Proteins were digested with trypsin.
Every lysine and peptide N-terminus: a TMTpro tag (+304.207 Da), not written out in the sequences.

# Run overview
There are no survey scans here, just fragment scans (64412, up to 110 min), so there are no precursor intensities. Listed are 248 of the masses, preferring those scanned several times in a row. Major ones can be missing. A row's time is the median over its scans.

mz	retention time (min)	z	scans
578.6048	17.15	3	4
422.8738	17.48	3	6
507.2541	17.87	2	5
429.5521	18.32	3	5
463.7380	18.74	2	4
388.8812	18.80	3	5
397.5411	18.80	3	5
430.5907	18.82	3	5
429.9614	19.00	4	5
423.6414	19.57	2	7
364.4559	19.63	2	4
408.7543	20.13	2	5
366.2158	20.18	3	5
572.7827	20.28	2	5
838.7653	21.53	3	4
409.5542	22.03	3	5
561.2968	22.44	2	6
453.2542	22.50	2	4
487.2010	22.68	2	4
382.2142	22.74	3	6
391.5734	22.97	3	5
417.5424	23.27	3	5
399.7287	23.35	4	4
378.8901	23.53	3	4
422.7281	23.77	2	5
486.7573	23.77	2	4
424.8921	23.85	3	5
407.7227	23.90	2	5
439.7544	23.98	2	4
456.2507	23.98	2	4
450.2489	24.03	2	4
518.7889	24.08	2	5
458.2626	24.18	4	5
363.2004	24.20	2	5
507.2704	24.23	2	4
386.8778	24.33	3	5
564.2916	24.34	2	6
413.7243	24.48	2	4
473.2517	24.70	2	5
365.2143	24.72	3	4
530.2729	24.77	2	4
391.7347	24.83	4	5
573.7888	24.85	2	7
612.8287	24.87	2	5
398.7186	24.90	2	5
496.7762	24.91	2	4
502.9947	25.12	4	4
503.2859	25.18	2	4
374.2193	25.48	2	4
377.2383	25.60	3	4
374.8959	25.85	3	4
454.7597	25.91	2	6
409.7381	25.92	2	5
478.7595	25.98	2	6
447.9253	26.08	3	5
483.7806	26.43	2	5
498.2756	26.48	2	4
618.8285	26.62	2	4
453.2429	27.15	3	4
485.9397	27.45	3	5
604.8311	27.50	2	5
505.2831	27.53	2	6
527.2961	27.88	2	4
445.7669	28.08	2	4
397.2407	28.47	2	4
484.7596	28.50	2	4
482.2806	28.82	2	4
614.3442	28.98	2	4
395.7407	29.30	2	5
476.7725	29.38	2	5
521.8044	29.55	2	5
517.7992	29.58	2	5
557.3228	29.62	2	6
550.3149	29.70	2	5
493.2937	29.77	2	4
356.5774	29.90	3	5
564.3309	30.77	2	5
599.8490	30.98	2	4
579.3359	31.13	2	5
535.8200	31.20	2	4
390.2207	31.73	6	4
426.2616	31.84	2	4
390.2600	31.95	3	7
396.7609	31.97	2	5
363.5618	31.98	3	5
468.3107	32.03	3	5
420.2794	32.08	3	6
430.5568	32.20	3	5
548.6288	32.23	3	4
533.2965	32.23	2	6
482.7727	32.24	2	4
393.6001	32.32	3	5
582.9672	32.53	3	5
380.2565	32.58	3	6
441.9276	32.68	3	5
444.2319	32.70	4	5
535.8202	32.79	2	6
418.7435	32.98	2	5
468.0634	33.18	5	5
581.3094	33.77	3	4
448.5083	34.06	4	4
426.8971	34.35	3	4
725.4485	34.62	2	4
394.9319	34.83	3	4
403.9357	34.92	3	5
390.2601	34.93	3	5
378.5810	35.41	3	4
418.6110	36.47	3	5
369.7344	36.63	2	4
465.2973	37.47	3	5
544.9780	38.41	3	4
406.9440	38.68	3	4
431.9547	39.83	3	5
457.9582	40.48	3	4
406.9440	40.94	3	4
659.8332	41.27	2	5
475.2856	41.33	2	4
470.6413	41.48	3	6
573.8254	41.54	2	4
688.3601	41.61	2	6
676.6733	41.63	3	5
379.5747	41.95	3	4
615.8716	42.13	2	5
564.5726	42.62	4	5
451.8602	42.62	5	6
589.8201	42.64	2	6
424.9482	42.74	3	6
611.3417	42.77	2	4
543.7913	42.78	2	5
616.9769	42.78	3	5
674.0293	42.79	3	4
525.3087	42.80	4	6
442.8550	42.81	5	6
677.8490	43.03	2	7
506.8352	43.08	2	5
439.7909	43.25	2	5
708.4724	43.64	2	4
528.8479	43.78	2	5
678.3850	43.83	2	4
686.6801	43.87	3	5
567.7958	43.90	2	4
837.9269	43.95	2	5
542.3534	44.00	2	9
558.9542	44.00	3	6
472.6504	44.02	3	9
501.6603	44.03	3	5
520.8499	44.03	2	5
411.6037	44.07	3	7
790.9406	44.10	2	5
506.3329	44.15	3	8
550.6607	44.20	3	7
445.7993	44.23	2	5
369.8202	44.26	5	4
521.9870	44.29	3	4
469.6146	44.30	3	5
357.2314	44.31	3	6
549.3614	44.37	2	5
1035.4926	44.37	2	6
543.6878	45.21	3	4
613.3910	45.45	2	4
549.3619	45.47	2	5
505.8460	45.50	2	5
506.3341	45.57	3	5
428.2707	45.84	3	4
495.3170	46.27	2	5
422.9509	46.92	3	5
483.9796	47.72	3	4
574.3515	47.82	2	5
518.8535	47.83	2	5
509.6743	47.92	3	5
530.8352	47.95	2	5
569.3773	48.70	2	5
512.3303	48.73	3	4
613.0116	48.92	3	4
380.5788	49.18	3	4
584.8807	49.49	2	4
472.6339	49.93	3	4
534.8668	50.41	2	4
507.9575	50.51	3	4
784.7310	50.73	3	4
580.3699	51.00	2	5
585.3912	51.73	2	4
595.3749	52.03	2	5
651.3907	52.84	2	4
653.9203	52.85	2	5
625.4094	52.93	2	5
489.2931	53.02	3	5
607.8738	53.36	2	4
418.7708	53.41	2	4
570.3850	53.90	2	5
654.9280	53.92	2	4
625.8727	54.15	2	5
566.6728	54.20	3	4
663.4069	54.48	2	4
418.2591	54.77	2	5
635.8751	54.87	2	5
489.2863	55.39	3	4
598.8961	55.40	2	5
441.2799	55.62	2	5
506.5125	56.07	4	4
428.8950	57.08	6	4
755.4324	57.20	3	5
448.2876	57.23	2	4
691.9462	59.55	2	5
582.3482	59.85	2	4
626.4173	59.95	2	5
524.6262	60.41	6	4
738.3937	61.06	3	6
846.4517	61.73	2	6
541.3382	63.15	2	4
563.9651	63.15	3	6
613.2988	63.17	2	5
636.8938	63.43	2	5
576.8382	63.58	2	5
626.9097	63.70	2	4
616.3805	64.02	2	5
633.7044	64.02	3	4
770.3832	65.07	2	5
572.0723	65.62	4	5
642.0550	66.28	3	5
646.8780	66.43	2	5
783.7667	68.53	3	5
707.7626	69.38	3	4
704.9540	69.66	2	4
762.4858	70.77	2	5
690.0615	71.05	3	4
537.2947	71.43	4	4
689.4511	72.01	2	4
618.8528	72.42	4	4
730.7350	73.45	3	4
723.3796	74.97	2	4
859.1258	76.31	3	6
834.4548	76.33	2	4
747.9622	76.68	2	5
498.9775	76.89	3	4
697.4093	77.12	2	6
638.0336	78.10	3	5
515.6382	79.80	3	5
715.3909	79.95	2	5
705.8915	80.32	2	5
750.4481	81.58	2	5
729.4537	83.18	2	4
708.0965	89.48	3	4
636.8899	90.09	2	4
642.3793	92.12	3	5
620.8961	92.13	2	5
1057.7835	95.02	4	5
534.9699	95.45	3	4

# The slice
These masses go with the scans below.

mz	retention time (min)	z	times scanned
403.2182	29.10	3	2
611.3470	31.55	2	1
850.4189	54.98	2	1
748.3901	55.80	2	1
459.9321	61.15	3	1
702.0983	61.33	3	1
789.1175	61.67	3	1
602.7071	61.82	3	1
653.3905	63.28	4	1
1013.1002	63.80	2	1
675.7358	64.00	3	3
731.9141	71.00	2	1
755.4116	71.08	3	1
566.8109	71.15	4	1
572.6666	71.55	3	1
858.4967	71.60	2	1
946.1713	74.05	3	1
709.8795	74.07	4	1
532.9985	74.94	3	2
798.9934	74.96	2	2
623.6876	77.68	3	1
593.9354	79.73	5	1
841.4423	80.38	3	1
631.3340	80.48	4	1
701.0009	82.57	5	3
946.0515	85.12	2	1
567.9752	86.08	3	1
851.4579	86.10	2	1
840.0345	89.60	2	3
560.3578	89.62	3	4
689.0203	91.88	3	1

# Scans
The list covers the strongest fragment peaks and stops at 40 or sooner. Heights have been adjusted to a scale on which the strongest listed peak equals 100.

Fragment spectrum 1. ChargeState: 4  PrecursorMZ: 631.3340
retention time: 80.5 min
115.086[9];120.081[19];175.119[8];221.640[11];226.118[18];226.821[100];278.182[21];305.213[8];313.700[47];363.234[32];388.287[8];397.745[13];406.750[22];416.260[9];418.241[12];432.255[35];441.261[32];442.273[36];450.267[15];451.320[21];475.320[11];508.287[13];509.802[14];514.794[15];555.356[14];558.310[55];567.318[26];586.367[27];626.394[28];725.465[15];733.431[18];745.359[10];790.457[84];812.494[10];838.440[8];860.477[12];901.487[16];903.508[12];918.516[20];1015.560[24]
Fragment assignments:
120.081 → immonium F
175.119 → y1
221.640 → b1 2+
226.118 → int PQ
278.182 → b2 2+
305.213 → intact tag
313.700 → b3 2+
363.234 → b4 2+
397.745 → b5-H2O 2+
406.750 → b5 2+
416.260 → y3
441.261 → b6-H2O 2+
442.273 → b1
450.267 → b6 2+
508.287 → y9 2+
555.356 → b2
558.310 → b8-H2O 2+
567.318 → b8 2+
586.367 → y5
626.394 → b3
725.465 → b4
733.431 → y6
790.457 → y7
812.494 → b5
901.487 → y8-NH3
918.516 → y8
1015.560 → y9
Putative IDs:
  HLAVSSYAMENPQGFGLLQR	good
  HLAVSSFSMENPQGFGLLQR	speculative

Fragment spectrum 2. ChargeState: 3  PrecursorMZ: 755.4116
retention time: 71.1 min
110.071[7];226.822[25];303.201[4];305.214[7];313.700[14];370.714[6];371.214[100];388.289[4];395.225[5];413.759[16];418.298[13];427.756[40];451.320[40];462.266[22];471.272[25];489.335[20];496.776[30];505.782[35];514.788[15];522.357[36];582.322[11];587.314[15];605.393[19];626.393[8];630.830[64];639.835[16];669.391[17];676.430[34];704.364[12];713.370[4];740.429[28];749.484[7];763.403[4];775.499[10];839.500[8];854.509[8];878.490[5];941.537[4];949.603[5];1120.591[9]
Fragment assignments:
110.071 → immonium H
305.214 → intact tag
313.700 → b3 2+
370.714 → y4 2+
371.214 → b4 2+
418.298 → b1
427.756 → b5 2+
451.320 → y1
462.266 → b6-H2O 2+
471.272 → b6 2+
489.335 → b2
505.782 → b7-H2O 2+
514.788 → b7 2+
522.357 → y2
587.314 → b8-H2O 2+
605.393 → y3-CH4SO
626.393 → b3
630.830 → b9-H2O 2+
639.835 → b9 2+
669.391 → y3
676.430 → y4-CH4SO
704.364 → b10-H2O 2+
713.370 → b10 2+
740.429 → y4
775.499 → y5-CH4SO
839.500 → y5
854.509 → b5
941.537 → b6
Putative IDs:
  IAHDISSYSFVAM[Oxidation]AK	firm

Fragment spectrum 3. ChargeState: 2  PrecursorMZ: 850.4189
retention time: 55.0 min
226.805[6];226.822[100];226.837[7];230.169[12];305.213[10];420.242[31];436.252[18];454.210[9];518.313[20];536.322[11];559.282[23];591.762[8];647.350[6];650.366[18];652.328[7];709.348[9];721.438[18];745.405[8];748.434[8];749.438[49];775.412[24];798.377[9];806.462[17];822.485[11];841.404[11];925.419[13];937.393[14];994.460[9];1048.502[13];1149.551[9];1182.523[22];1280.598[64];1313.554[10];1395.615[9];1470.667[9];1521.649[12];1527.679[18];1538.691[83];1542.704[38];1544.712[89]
Fragment assignments:
305.213 → intact tag
420.242 → b1
518.313 → y4
647.350 → y5
652.328 → b3
709.348 → b4
775.412 → y6
841.404 → parent-H2O 2+
925.419 → b6
1048.502 → y9
1149.551 → y10
1182.523 → b8
1280.598 → y11
1313.554 → b9
Putative IDs:
  DMTGSEQEMIVR	firm

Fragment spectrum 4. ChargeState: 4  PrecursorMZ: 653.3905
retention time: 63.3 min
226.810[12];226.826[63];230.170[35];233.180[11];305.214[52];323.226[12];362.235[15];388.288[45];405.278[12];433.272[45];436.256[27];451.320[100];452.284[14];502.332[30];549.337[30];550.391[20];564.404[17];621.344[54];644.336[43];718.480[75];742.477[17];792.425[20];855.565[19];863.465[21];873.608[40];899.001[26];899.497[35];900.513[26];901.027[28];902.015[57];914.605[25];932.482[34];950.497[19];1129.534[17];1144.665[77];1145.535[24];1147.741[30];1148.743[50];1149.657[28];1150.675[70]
Fragment assignments:
305.214 → intact tag
436.256 → b1
451.320 → y1
549.337 → b2
550.391 → y2
718.480 → y4
792.425 → b4
863.465 → b5
914.605 → y6
932.482 → b6-H2O
950.497 → b6
Putative IDs:
  MIENASVQSKPVPAVK	firm

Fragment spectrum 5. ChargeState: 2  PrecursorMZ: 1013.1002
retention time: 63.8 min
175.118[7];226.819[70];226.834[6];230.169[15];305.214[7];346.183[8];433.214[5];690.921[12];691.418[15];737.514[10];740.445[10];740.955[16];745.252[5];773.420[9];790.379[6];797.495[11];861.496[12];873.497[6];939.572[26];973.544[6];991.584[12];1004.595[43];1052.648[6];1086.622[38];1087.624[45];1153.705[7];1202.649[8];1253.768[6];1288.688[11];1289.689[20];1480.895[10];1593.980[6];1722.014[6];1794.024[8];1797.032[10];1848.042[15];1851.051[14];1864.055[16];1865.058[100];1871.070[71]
Fragment assignments:
175.118 → y1
305.214 → intact tag
346.183 → y3
433.214 → y4
690.921 → b8 2+
691.418 → b8 2+ M+1
737.514 → b1
740.445 → b9 2+
773.420 → y8
939.572 → b3
973.544 → y10
1004.595 → parent-NH3 2+
1052.648 → b4
1086.622 → y11
1087.624 → y11 M+1
1153.705 → b5
1288.688 → y13
1851.051 → b13
Putative IDs:
  KSDLTVGAVLSGNR	firm

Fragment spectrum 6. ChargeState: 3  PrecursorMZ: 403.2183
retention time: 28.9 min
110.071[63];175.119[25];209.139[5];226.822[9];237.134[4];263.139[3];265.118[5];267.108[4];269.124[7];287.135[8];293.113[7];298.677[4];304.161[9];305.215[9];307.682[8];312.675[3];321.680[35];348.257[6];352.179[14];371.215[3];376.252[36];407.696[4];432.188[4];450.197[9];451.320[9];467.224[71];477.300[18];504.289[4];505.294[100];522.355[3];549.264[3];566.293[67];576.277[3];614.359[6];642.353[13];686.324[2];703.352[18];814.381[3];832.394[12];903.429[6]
Fragment assignments:
110.071 → immonium H
175.119 → y1
209.139 → int HV-CO
237.134 → int HV
263.139 → int VY
265.118 → int YE-CO
267.108 → int EH
287.135 → y2-NH3
293.113 → int YE
304.161 → y2
305.215 → intact tag
312.675 → b3-H2O 2+
321.680 → b3 2+
348.257 → a1
352.179 → y5 2+
371.215 → b4 2+
376.252 → b1
407.696 → y6-H2O 2+
450.197 → y3-NH3
467.224 → y3
477.300 → a2
505.294 → b2
549.264 → y4-NH3
566.293 → y4
614.359 → a3
642.353 → b3
686.324 → y5-NH3
703.352 → y5
814.381 → y6-H2O
832.394 → y6
Putative IDs:
  AEHVYER	firm

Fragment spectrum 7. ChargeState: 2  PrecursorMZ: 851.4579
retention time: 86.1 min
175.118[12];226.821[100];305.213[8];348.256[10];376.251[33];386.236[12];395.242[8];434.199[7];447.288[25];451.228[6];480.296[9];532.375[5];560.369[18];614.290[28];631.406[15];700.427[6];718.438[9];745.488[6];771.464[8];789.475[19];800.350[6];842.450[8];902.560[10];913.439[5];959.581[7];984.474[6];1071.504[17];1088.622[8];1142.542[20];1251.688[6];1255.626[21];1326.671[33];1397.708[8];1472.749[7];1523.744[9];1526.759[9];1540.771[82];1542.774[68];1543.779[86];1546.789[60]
Fragment assignments:
175.118 → y1
305.213 → intact tag
348.256 → a1
376.251 → b1
434.199 → y3-NH3
447.288 → b2
451.228 → y3
532.375 → a3
560.369 → b3
614.290 → y4
631.406 → b4
700.427 → b5-H2O
718.438 → b5
771.464 → b6-H2O
789.475 → b6
800.350 → y6
842.450 → parent-H2O 2+
902.560 → b7
913.439 → y7
959.581 → b8
984.474 → y8
1071.504 → y9
1088.622 → b9
1142.542 → y10
1251.688 → b10
1255.626 → y11
1326.671 → y12
Putative IDs:
  AALASALGEYFER	firm

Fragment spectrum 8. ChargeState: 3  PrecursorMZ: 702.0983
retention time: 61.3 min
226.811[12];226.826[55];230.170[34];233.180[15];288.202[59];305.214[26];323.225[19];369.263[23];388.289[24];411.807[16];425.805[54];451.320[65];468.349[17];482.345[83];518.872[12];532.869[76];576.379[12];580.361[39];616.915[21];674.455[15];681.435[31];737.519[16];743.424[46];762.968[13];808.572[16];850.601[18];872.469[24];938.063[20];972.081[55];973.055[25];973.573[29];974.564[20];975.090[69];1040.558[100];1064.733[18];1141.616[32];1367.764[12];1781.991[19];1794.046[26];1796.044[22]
Fragment assignments:
305.214 → intact tag
369.263 → b1 2+
425.805 → b2 2+
451.320 → y1
482.345 → b3 2+
532.869 → b4 2+
580.361 → y2
616.915 → b6 2+
681.435 → b7 2+
737.519 → b1
743.424 → y3
762.968 → b8 2+
850.601 → b2
872.469 → y4
1040.558 → y6
1064.733 → b4
1141.616 → y7
1367.764 → y9
Putative IDs:
  KIITPAEYEK	firm

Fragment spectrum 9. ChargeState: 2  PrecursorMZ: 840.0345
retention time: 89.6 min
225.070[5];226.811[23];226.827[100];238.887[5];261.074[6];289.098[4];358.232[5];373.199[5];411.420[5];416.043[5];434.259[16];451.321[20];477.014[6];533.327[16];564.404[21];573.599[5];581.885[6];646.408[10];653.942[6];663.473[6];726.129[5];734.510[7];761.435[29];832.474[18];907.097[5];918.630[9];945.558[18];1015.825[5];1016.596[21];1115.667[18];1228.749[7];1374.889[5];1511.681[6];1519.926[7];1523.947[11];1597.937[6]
Fragment assignments:
434.259 → b1
451.321 → y1
533.327 → b2
564.404 → y2
646.408 → b3
663.473 → y3
734.510 → y4
761.435 → b4
832.474 → b5
918.630 → y6
945.558 → b6
1016.596 → b7
1115.667 → b8
1228.749 → b9
Putative IDs:
  EVLDALAVLK	firm

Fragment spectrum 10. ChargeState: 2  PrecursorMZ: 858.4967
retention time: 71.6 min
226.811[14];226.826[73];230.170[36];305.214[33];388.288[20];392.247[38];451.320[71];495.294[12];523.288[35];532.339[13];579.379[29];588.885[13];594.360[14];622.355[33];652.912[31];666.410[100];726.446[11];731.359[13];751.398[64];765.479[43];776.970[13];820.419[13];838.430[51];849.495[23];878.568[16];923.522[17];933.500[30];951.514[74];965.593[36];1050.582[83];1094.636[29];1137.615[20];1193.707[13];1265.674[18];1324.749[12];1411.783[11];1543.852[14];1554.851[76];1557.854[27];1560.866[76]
Fragment assignments:
305.214 → intact tag
392.247 → b1
451.320 → y1
495.294 → a2
523.288 → b2
579.379 → y2
594.360 → a3
622.355 → b3
666.410 → y3
751.398 → b4
765.479 → y4
820.419 → b5-H2O
838.430 → b5
849.495 → parent-H2O 2+
878.568 → y5
923.522 → a6
933.500 → b6-H2O
951.514 → b6
965.593 → y6
1050.582 → b7
1094.636 → y7
1137.615 → b8
1193.707 → y8
1265.674 → b9
1324.749 → y9
Putative IDs:
  SMVESLVSQK	firm

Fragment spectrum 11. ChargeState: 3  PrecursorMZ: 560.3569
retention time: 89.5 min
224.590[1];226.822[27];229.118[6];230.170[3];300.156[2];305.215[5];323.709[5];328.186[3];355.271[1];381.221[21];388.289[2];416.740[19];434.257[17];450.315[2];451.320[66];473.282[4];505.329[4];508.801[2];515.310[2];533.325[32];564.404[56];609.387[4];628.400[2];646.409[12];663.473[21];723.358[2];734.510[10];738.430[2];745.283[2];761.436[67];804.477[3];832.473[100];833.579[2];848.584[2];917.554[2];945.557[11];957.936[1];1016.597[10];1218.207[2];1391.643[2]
Same neutral mass as scan 9, in a different charge state and at about the same time. The peaks in common include that scan's b4, b5, b6, b7, y1, y2, y3 and y4.
Fragment assignments:
229.118 → int LD
300.156 → int LDA
305.215 → intact tag
328.186 → int VLD
434.257 → b1
451.320 → y1
505.329 → a2
515.310 → b2-H2O
533.325 → b2
564.404 → y2
628.400 → b3-H2O
646.409 → b3
663.473 → y3
734.510 → y4
761.436 → b4
804.477 → a5
832.473 → b5
945.557 → b6
1016.597 → b7
Putative IDs:
  EVLDALAVLK	firm

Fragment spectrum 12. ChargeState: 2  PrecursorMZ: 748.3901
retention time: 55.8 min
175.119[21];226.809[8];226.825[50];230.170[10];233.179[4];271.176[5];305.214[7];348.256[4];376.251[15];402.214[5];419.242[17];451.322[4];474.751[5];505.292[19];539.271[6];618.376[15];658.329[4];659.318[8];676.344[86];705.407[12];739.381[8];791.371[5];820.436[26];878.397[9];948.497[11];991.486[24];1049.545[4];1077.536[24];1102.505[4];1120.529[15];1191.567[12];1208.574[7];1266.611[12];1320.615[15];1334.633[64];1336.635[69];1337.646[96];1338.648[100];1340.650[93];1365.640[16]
Fragment assignments:
175.119 → y1
271.176 → y2-NH3
305.214 → intact tag
348.256 → a1
376.251 → b1
402.214 → y3-NH3
419.242 → y3
505.292 → b2
618.376 → b3
658.329 → y5-H2O
659.318 → y5-NH3
676.344 → y5
705.407 → b4
739.381 → parent-H2O 2+
791.371 → y6
820.436 → b5
878.397 → y7
948.497 → b6
991.486 → y8
1049.545 → a7
1077.536 → b7
1120.529 → y9
1208.574 → b8
Putative IDs:
  AELSDQEMLR	firm

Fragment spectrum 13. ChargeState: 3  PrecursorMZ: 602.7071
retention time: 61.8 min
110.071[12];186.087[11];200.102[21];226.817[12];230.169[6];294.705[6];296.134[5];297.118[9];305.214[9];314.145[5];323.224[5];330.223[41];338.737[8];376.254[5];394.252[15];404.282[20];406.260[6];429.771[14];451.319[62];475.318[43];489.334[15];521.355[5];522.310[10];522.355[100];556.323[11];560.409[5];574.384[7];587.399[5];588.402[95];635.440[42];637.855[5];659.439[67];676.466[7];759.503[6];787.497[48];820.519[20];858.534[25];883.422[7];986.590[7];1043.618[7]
Fragment assignments:
186.087 → int QG
200.102 → int AQ
305.214 → intact tag
314.145 → int QGQ
404.282 → b1
451.319 → y1
475.318 → b2
522.355 → y2
560.409 → a3
588.402 → b3
635.440 → y3
659.439 → b4
759.503 → a5
787.497 → b5
820.519 → y5
858.534 → b6
986.590 → b7
1043.618 → b8
Putative IDs:
  VALAQAQGQLAK	firm

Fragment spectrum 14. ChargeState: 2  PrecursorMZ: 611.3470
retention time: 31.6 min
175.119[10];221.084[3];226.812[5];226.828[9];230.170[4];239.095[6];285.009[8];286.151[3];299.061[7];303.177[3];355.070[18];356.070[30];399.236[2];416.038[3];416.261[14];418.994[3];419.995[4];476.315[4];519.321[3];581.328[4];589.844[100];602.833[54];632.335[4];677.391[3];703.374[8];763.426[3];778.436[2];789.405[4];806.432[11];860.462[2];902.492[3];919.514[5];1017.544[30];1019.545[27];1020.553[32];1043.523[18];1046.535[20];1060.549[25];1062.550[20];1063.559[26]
Fragment assignments:
175.119 → y1
286.151 → y2-NH3
303.177 → y2
399.236 → y3-NH3
416.261 → y3
519.321 → b2
602.833 → parent-NH3 2+
632.335 → y5
677.391 → b4
703.374 → y6
778.436 → a5
789.405 → b5-NH3
806.432 → b5
860.462 → y7
902.492 → b6-NH3
919.514 → b6
Putative IDs:
  GR[Deamidated]ASELQR	good

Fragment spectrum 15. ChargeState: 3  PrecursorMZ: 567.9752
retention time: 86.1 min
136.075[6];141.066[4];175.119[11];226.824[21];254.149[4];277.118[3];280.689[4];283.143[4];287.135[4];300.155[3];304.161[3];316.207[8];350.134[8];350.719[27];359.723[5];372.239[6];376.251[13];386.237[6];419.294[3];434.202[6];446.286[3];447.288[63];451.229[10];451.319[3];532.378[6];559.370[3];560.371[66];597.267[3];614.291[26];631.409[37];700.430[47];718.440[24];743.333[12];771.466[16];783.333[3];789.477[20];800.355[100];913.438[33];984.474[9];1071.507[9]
Same neutral mass as scan 7, at another charge and at about the same time. The peaks in common include scan 7's b6, y1, y3, y4, y6, y7, y8 and y9.
Fragment assignments:
136.075 → immonium Y
175.119 → y1
277.118 → int FE
287.135 → y2-NH3
300.155 → int LGE
304.161 → y2
350.134 → int GEY
376.251 → b1
419.294 → a2
434.202 → y3-NH3
447.288 → b2
451.229 → y3
532.378 → a3
560.371 → b3
597.267 → y4-NH3
614.291 → y4
631.409 → b4
700.430 → b5-H2O
718.440 → b5
743.333 → y5
771.466 → b6-H2O
783.333 → y6-NH3
789.477 → b6
800.355 → y6
913.438 → y7
984.474 → y8
1071.507 → y9
Putative IDs:
  AALASALGEYFER	firm

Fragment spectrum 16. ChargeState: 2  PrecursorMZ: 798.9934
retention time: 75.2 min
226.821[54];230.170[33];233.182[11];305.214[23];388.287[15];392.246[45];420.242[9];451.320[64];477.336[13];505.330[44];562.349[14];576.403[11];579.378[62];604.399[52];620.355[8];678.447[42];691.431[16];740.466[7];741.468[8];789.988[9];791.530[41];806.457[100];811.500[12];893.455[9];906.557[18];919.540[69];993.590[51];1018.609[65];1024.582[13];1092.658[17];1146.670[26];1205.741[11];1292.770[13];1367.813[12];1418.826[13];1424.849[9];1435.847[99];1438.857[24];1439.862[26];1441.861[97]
Fragment assignments:
305.214 → intact tag
392.246 → b1
451.320 → y1
477.336 → a2
505.330 → b2
562.349 → y2-NH3
576.403 → a3
579.378 → y2
604.399 → b3
678.447 → y3
691.431 → b4
789.988 → parent-H2O 2+
791.530 → y4
806.457 → b5
906.557 → y5
919.540 → b6
993.590 → y6
1018.609 → b7
1092.658 → y7
1146.670 → b8
1205.741 → y8
Putative IDs:
  SLVSDLVQK	firm

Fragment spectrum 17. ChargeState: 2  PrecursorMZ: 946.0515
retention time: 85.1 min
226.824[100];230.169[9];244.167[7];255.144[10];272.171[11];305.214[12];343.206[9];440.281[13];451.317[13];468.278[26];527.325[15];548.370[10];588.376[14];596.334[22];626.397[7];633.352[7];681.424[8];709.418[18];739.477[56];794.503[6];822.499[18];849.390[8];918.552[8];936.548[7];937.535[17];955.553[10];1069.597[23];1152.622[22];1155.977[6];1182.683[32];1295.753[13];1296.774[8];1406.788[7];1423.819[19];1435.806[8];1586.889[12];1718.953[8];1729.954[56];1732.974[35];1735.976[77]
Fragment assignments:
255.144 → y2-NH3
272.171 → y2
305.214 → intact tag
343.206 → y3
440.281 → a1
468.278 → b1
527.325 → y5
596.334 → b2
626.397 → y6
681.424 → a3
709.418 → b3
739.477 → y7
794.503 → a4
822.499 → b4
936.548 → b5
937.535 → parent-NH3 2+
955.553 → y9
1069.597 → y10
1152.622 → b7
1182.683 → y11
1295.753 → y12
1406.788 → y13-NH3
1423.819 → y13
1435.806 → b10
Putative IDs:
  YQLLNTDLVAIAPR	firm

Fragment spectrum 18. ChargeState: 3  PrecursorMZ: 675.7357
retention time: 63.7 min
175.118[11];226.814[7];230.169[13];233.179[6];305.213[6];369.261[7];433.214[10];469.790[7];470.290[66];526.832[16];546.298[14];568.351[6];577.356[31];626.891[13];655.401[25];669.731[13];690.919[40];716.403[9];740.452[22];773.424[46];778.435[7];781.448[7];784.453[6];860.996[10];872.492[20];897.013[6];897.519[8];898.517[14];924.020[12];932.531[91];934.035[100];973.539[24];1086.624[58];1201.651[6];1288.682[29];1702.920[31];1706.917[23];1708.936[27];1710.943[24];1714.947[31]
The same neutral mass as scan 5, at another charge and at about the same time. Shared peaks include that scan's b8 2+, b9 2+, y1, y4, y8, y10, y11 and y13.
Fragment assignments:
175.118 → y1
305.213 → intact tag
369.261 → b1 2+
433.214 → y4
470.290 → b3 2+
526.832 → b4 2+
546.298 → y5
568.351 → b5-H2O 2+
577.356 → b5 2+
626.891 → b6 2+
655.401 → b7 2+
669.731 → parent-H2O 3+
690.919 → b8 2+
716.403 → y7
740.452 → b9 2+
773.424 → y8
872.492 → y9
973.539 → y10
1086.624 → y11
1201.651 → y12
1288.682 → y13
Putative IDs:
  KSDLTVGAVLSGNR	firm

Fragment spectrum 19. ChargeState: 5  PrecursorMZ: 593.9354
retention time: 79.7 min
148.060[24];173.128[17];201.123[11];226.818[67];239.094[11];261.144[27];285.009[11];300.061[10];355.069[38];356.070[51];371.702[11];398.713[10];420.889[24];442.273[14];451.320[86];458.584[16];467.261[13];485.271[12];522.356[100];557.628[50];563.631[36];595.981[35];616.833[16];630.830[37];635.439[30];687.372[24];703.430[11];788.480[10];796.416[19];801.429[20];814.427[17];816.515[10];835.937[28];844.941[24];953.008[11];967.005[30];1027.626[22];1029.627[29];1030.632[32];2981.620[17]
Fragment assignments:
371.702 → b3 2+
420.889 → b8 3+
442.273 → b1
451.320 → y1
458.584 → b9 3+
522.356 → y2
563.631 → b12 3+
595.981 → b13 3+
630.830 → b8 2+
635.439 → y3
687.372 → b9 2+
801.429 → b11 2+
835.937 → b12-H2O 2+
844.941 → b12 2+
967.005 → b14 2+
Putative IDs:
  HHYGPQVHIIDSPFLN[Deamidated]GLLAK	good

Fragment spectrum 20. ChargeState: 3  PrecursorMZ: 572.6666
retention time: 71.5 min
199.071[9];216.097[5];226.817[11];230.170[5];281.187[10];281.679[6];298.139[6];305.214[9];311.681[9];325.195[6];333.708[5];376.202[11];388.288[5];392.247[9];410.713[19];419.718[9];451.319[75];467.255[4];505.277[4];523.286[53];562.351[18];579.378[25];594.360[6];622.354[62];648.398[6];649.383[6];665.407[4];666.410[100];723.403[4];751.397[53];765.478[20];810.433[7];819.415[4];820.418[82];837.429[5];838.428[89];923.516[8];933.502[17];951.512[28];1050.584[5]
The same neutral mass as scan 10, at another charge and at about the same time. Shared peaks include scan 10's b4, b5, b6, b7, y1, y2, y3 and y4.
Fragment assignments:
216.097 → int SQ
281.679 → y2-NH3 2+
305.214 → intact tag
325.195 → y3-NH3 2+
333.708 → y3 2+
392.247 → b1
451.319 → y1
505.277 → b2-H2O
523.286 → b2
562.351 → y2-NH3
579.378 → y2
594.360 → a3
622.354 → b3
648.398 → y3-H2O
649.383 → y3-NH3
666.410 → y3
723.403 → a4
751.397 → b4
765.478 → y4
810.433 → a5
820.418 → b5-H2O
838.428 → b5
923.516 → a6
933.502 → b6-H2O
951.512 → b6
1050.584 → b7
Putative IDs:
  SMVESLVSQK	firm

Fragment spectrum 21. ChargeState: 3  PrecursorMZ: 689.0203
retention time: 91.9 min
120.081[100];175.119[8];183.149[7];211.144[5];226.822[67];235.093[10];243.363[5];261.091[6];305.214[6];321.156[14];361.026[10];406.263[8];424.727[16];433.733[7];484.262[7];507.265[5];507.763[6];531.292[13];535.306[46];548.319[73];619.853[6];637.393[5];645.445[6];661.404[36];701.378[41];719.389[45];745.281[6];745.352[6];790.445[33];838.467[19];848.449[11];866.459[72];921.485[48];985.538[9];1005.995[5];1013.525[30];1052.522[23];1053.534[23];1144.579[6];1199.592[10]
Fragment assignments:
120.081 → immonium F
175.119 → y1
183.149 → int LP-CO
211.144 → int LP
261.091 → int ME
305.214 → intact tag
321.156 → y2-NH3
406.263 → b1
531.292 → y4-NH3
535.306 → b2
548.319 → y4
661.404 → y5
701.378 → b4-H2O
719.389 → b4
790.445 → y6
838.467 → a5
848.449 → b5-H2O
866.459 → b5
921.485 → y7
1013.525 → b6
1052.522 → y8
1053.534 → y8 M+1
1199.592 → y9
Putative IDs:
  TEPSFFMMELPIYR	firm

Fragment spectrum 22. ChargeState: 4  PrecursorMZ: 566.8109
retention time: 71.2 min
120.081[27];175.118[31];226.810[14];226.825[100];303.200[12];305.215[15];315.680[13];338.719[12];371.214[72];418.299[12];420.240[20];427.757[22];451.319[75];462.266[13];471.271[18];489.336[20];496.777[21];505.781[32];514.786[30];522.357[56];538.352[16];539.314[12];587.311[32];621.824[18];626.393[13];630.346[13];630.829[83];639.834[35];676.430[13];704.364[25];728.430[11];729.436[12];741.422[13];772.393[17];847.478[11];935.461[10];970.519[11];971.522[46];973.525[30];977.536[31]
The same neutral mass as scan 2, at another charge and at about the same time. The peaks in common include scan 2's b3, b4 2+, b5 2+, b6 2+, b7 2+, b9 2+, y1 and y2.
Fragment assignments:
120.081 → immonium F
305.215 → intact tag
371.214 → b4 2+
418.299 → b1
427.757 → b5 2+
451.319 → y1
462.266 → b6-H2O 2+
471.271 → b6 2+
489.336 → b2
505.781 → b7-H2O 2+
514.786 → b7 2+
522.357 → y2
587.311 → b8-H2O 2+
626.393 → b3
630.829 → b9-H2O 2+
639.834 → b9 2+
676.430 → y4-CH4SO
704.364 → b10-H2O 2+
741.422 → b4
Putative IDs:
  IAHDISSYSFVAM[Oxidation]AK	firm

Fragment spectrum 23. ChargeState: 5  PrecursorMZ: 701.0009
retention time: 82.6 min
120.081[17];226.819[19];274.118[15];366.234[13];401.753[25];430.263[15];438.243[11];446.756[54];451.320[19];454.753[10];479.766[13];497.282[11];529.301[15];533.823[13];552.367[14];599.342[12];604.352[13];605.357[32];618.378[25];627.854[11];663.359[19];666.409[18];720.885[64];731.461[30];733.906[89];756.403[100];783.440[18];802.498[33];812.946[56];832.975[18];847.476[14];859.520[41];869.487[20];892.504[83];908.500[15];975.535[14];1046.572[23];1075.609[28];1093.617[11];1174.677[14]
Fragment assignments:
497.282 → y4
533.823 → b4 2+
599.342 → b5 2+
627.854 → b6 2+
720.885 → b8 2+
733.906 → y9 2+
756.403 → b9 2+
783.440 → y10 2+
812.946 → b10 2+
832.975 → y11 2+
869.487 → b11 2+
Putative IDs:
  KAEEMGADAILVVVPYYNKPPQR	firm

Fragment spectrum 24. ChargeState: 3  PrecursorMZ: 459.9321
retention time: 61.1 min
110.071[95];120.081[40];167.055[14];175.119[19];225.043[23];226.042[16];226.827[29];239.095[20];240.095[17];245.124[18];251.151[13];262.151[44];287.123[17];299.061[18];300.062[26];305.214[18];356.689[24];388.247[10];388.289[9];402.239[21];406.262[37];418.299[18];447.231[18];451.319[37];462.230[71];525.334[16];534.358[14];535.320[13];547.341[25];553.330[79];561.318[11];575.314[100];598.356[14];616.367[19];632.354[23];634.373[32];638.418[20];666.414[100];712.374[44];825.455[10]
Fragment assignments:
110.071 → immonium H
120.081 → immonium F
175.119 → y1
245.124 → y2-NH3
251.151 → int LH
262.151 → y2
305.214 → intact tag
356.689 → y6 2+
402.239 → b4 2+
406.262 → b1
462.230 → y4
525.334 → a2
535.320 → b2-H2O
553.330 → b2
575.314 → y5
638.418 → a3
666.414 → b3
712.374 → y6
825.455 → y7
Putative IDs:
  TFLHLAESR	firm

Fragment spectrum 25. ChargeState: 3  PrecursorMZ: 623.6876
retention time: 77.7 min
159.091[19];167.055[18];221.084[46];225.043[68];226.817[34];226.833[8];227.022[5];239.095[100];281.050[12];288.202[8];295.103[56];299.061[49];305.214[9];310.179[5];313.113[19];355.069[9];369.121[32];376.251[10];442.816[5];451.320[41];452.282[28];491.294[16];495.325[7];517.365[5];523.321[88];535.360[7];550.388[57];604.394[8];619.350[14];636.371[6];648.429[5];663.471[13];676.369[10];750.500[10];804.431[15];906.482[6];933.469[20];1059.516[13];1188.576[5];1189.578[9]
Fragment assignments:
159.091 → immonium W
305.214 → intact tag
451.320 → y1
491.294 → b1
550.388 → y2
619.350 → b2
663.471 → y3
676.369 → b3
750.500 → y4
804.431 → b4
933.469 → b5
1188.576 → b7-H2O
Putative IDs:
  WQGQEWSIVK	firm

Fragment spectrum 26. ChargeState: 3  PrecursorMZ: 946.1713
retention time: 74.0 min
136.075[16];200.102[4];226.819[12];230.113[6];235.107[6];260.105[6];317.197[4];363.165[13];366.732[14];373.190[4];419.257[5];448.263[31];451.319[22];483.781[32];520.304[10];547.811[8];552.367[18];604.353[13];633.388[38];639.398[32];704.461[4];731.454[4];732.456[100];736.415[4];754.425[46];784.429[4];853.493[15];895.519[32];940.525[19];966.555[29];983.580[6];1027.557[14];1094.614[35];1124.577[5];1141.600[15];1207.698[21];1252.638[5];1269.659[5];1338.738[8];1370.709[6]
Fragment assignments:
136.075 → immonium Y
200.102 → int AQ
230.113 → int QT
235.107 → int YA
260.105 → int MQ
363.165 → int YAQ
373.190 → int QLM
419.257 → b1
451.319 → y1
520.304 → b2
552.367 → y2
633.388 → b3
639.398 → y3
704.461 → a4
732.456 → b4
736.415 → y4-H2O
754.425 → y4
853.493 → y5
895.519 → b5
940.525 → y6
966.555 → b6
1027.557 → y7
1094.614 → b7
1124.577 → y8-NH3
1141.600 → y8
1207.698 → b8
1252.638 → y9-NH3
1269.659 → y9
1338.738 → b9
1370.709 → y10
Putative IDs:
  NTLVYAQLMQTQNSSVDSTK	firm

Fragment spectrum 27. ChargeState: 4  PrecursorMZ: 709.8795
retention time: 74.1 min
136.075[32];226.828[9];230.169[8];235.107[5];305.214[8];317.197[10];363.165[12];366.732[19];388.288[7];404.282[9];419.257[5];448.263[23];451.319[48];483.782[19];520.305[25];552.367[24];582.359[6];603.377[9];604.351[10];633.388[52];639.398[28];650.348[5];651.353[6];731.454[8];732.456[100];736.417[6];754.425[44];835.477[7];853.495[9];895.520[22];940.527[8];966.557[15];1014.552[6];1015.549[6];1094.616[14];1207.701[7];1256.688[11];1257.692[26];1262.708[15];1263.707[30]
The same neutral mass as scan 26, in a different charge state and at about the same time. Recurring here: that scan's b7, b8, y1, y2, y3, y4, y5 and y6.
Fragment assignments:
136.075 → immonium Y
235.107 → int YA
305.214 → intact tag
363.165 → int YAQ
419.257 → b1
451.319 → y1
520.305 → b2
552.367 → y2
633.388 → b3
639.398 → y3
732.456 → b4
736.417 → y4-H2O
754.425 → y4
835.477 → y5-H2O
853.495 → y5
895.520 → b5
940.527 → y6
966.557 → b6
1094.616 → b7
1207.701 → b8
Putative IDs:
  NTLVYAQLMQTQNSSVDSTK	firm

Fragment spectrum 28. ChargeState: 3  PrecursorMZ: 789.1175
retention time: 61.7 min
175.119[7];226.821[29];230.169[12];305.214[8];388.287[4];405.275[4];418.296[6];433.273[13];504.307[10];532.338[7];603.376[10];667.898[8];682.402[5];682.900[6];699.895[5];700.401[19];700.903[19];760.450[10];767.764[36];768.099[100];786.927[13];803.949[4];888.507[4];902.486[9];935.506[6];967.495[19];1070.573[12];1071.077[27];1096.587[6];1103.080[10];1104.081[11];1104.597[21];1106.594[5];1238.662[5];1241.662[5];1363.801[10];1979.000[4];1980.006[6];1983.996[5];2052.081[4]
Fragment assignments:
175.119 → y1
305.214 → intact tag
418.296 → b1
532.338 → b2
682.402 → y10 2+
682.900 → y10 2+ M+1
760.450 → b4
888.507 → b5
1363.801 → y10
Putative IDs:
  LNIDQNPGTAPKYGIR	good

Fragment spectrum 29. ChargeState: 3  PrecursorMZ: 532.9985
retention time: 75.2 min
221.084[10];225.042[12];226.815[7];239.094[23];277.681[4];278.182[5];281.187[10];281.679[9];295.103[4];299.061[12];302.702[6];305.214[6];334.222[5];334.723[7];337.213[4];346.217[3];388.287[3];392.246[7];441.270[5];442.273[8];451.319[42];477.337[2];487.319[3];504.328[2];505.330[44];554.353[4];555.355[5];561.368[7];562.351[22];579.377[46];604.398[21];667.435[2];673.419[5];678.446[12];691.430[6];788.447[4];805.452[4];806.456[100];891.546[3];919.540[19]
Same neutral mass as scan 16, in a different charge state and at about the same time. The peaks in common include that scan's b2, b3, b4, b5, b6, y1, y2 and y3.
Fragment assignments:
281.679 → y2-NH3 2+
305.214 → intact tag
392.246 → b1
451.319 → y1
477.337 → a2
487.319 → b2-H2O
505.330 → b2
561.368 → y2-H2O
562.351 → y2-NH3
579.377 → y2
604.398 → b3
673.419 → b4-H2O
678.446 → y3
691.430 → b4
788.447 → b5-H2O
806.456 → b5
891.546 → a6
919.540 → b6
Putative IDs:
  SLVSDLVQK	firm

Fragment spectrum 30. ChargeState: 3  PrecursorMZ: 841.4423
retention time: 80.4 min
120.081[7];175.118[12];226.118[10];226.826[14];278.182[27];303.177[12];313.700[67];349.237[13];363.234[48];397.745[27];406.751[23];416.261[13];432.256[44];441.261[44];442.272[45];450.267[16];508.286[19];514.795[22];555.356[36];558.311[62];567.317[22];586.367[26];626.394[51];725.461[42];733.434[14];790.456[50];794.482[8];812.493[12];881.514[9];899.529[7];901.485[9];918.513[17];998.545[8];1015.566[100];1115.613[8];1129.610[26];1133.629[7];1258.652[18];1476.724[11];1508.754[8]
Fragment assignments:
120.081 → immonium F
175.118 → y1
226.118 → int PQ
278.182 → b2 2+
303.177 → y2
313.700 → b3 2+
363.234 → b4 2+
397.745 → b5-H2O 2+
406.751 → b5 2+
416.261 → y3
441.261 → b6-H2O 2+
442.272 → b1
450.267 → b6 2+
508.286 → y9 2+
514.795 → b7-H2O 2+
555.356 → b2
558.311 → b8-H2O 2+
567.317 → b8 2+
586.367 → y5
626.394 → b3
725.461 → b4
733.434 → y6
790.456 → y7
794.482 → b5-H2O
812.493 → b5
881.514 → b6-H2O
899.529 → b6
901.485 → y8-NH3
918.513 → y8
998.545 → y9-NH3
1015.566 → y9
1115.613 → b8-H2O
1129.610 → y10
1133.629 → b8
1258.652 → y11
1476.724 → y13
Putative IDs:
  HLAVSSFSMENPQGFGLLQR	good

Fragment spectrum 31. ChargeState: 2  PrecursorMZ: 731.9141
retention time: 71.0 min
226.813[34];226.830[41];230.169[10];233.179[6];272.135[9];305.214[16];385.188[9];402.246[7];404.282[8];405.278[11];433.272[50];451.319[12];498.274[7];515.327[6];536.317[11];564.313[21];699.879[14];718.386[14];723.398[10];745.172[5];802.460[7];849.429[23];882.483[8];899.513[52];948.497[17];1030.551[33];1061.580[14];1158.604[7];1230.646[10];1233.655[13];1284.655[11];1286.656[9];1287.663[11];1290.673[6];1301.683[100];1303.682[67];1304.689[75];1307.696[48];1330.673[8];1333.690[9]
Fragment assignments:
272.135 → y2-NH3
305.214 → intact tag
385.188 → int PGMV
402.246 → y3
405.278 → a1
433.272 → b1
498.274 → int PGMVL
515.327 → y4
536.317 → a2
564.313 → b2
718.386 → b4
723.398 → parent-NH3 2+
802.460 → y7
849.429 → b5
882.483 → y8-NH3
899.513 → y8
948.497 → b6
1030.551 → y9
1061.580 → b7
Putative IDs:
  QMPGMVLINR	firm

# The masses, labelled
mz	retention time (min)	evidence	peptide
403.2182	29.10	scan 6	AEHVYER
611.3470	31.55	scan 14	GR[Deamidated]ASELQR
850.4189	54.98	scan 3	DMTGSEQEMIVR
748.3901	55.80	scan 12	AELSDQEMLR
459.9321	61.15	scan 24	TFLHLAESR
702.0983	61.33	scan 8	KIITPAEYEK
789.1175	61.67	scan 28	LNIDQNPGTAPKYGIR
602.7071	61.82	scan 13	VALAQAQGQLAK
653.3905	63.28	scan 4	MIENASVQSKPVPAVK
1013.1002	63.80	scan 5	KSDLTVGAVLSGNR
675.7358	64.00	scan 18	KSDLTVGAVLSGNR
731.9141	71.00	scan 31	QMPGMVLINR
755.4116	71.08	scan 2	IAHDISSYSFVAM[Oxidation]AK
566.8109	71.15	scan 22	IAHDISSYSFVAM[Oxidation]AK
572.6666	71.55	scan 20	SMVESLVSQK
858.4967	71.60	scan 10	SMVESLVSQK
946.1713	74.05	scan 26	NTLVYAQLMQTQNSSVDSTK
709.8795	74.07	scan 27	NTLVYAQLMQTQNSSVDSTK
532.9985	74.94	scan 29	SLVSDLVQK
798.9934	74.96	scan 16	SLVSDLVQK
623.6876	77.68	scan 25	WQGQEWSIVK
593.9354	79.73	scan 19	HHYGPQVHIIDSPFLN[Deamidated]GLLAK
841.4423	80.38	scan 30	HLAVSSFSMENPQGFGLLQR
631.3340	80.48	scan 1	HLAVSSYAMENPQGFGLLQR
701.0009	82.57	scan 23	KAEEMGADAILVVVPYYNKPPQR
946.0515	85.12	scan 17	YQLLNTDLVAIAPR
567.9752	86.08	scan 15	AALASALGEYFER
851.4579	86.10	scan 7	AALASALGEYFER
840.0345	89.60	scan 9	EVLDALAVLK
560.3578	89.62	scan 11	EVLDALAVLK
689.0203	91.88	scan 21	TEPSFFMMELPIYR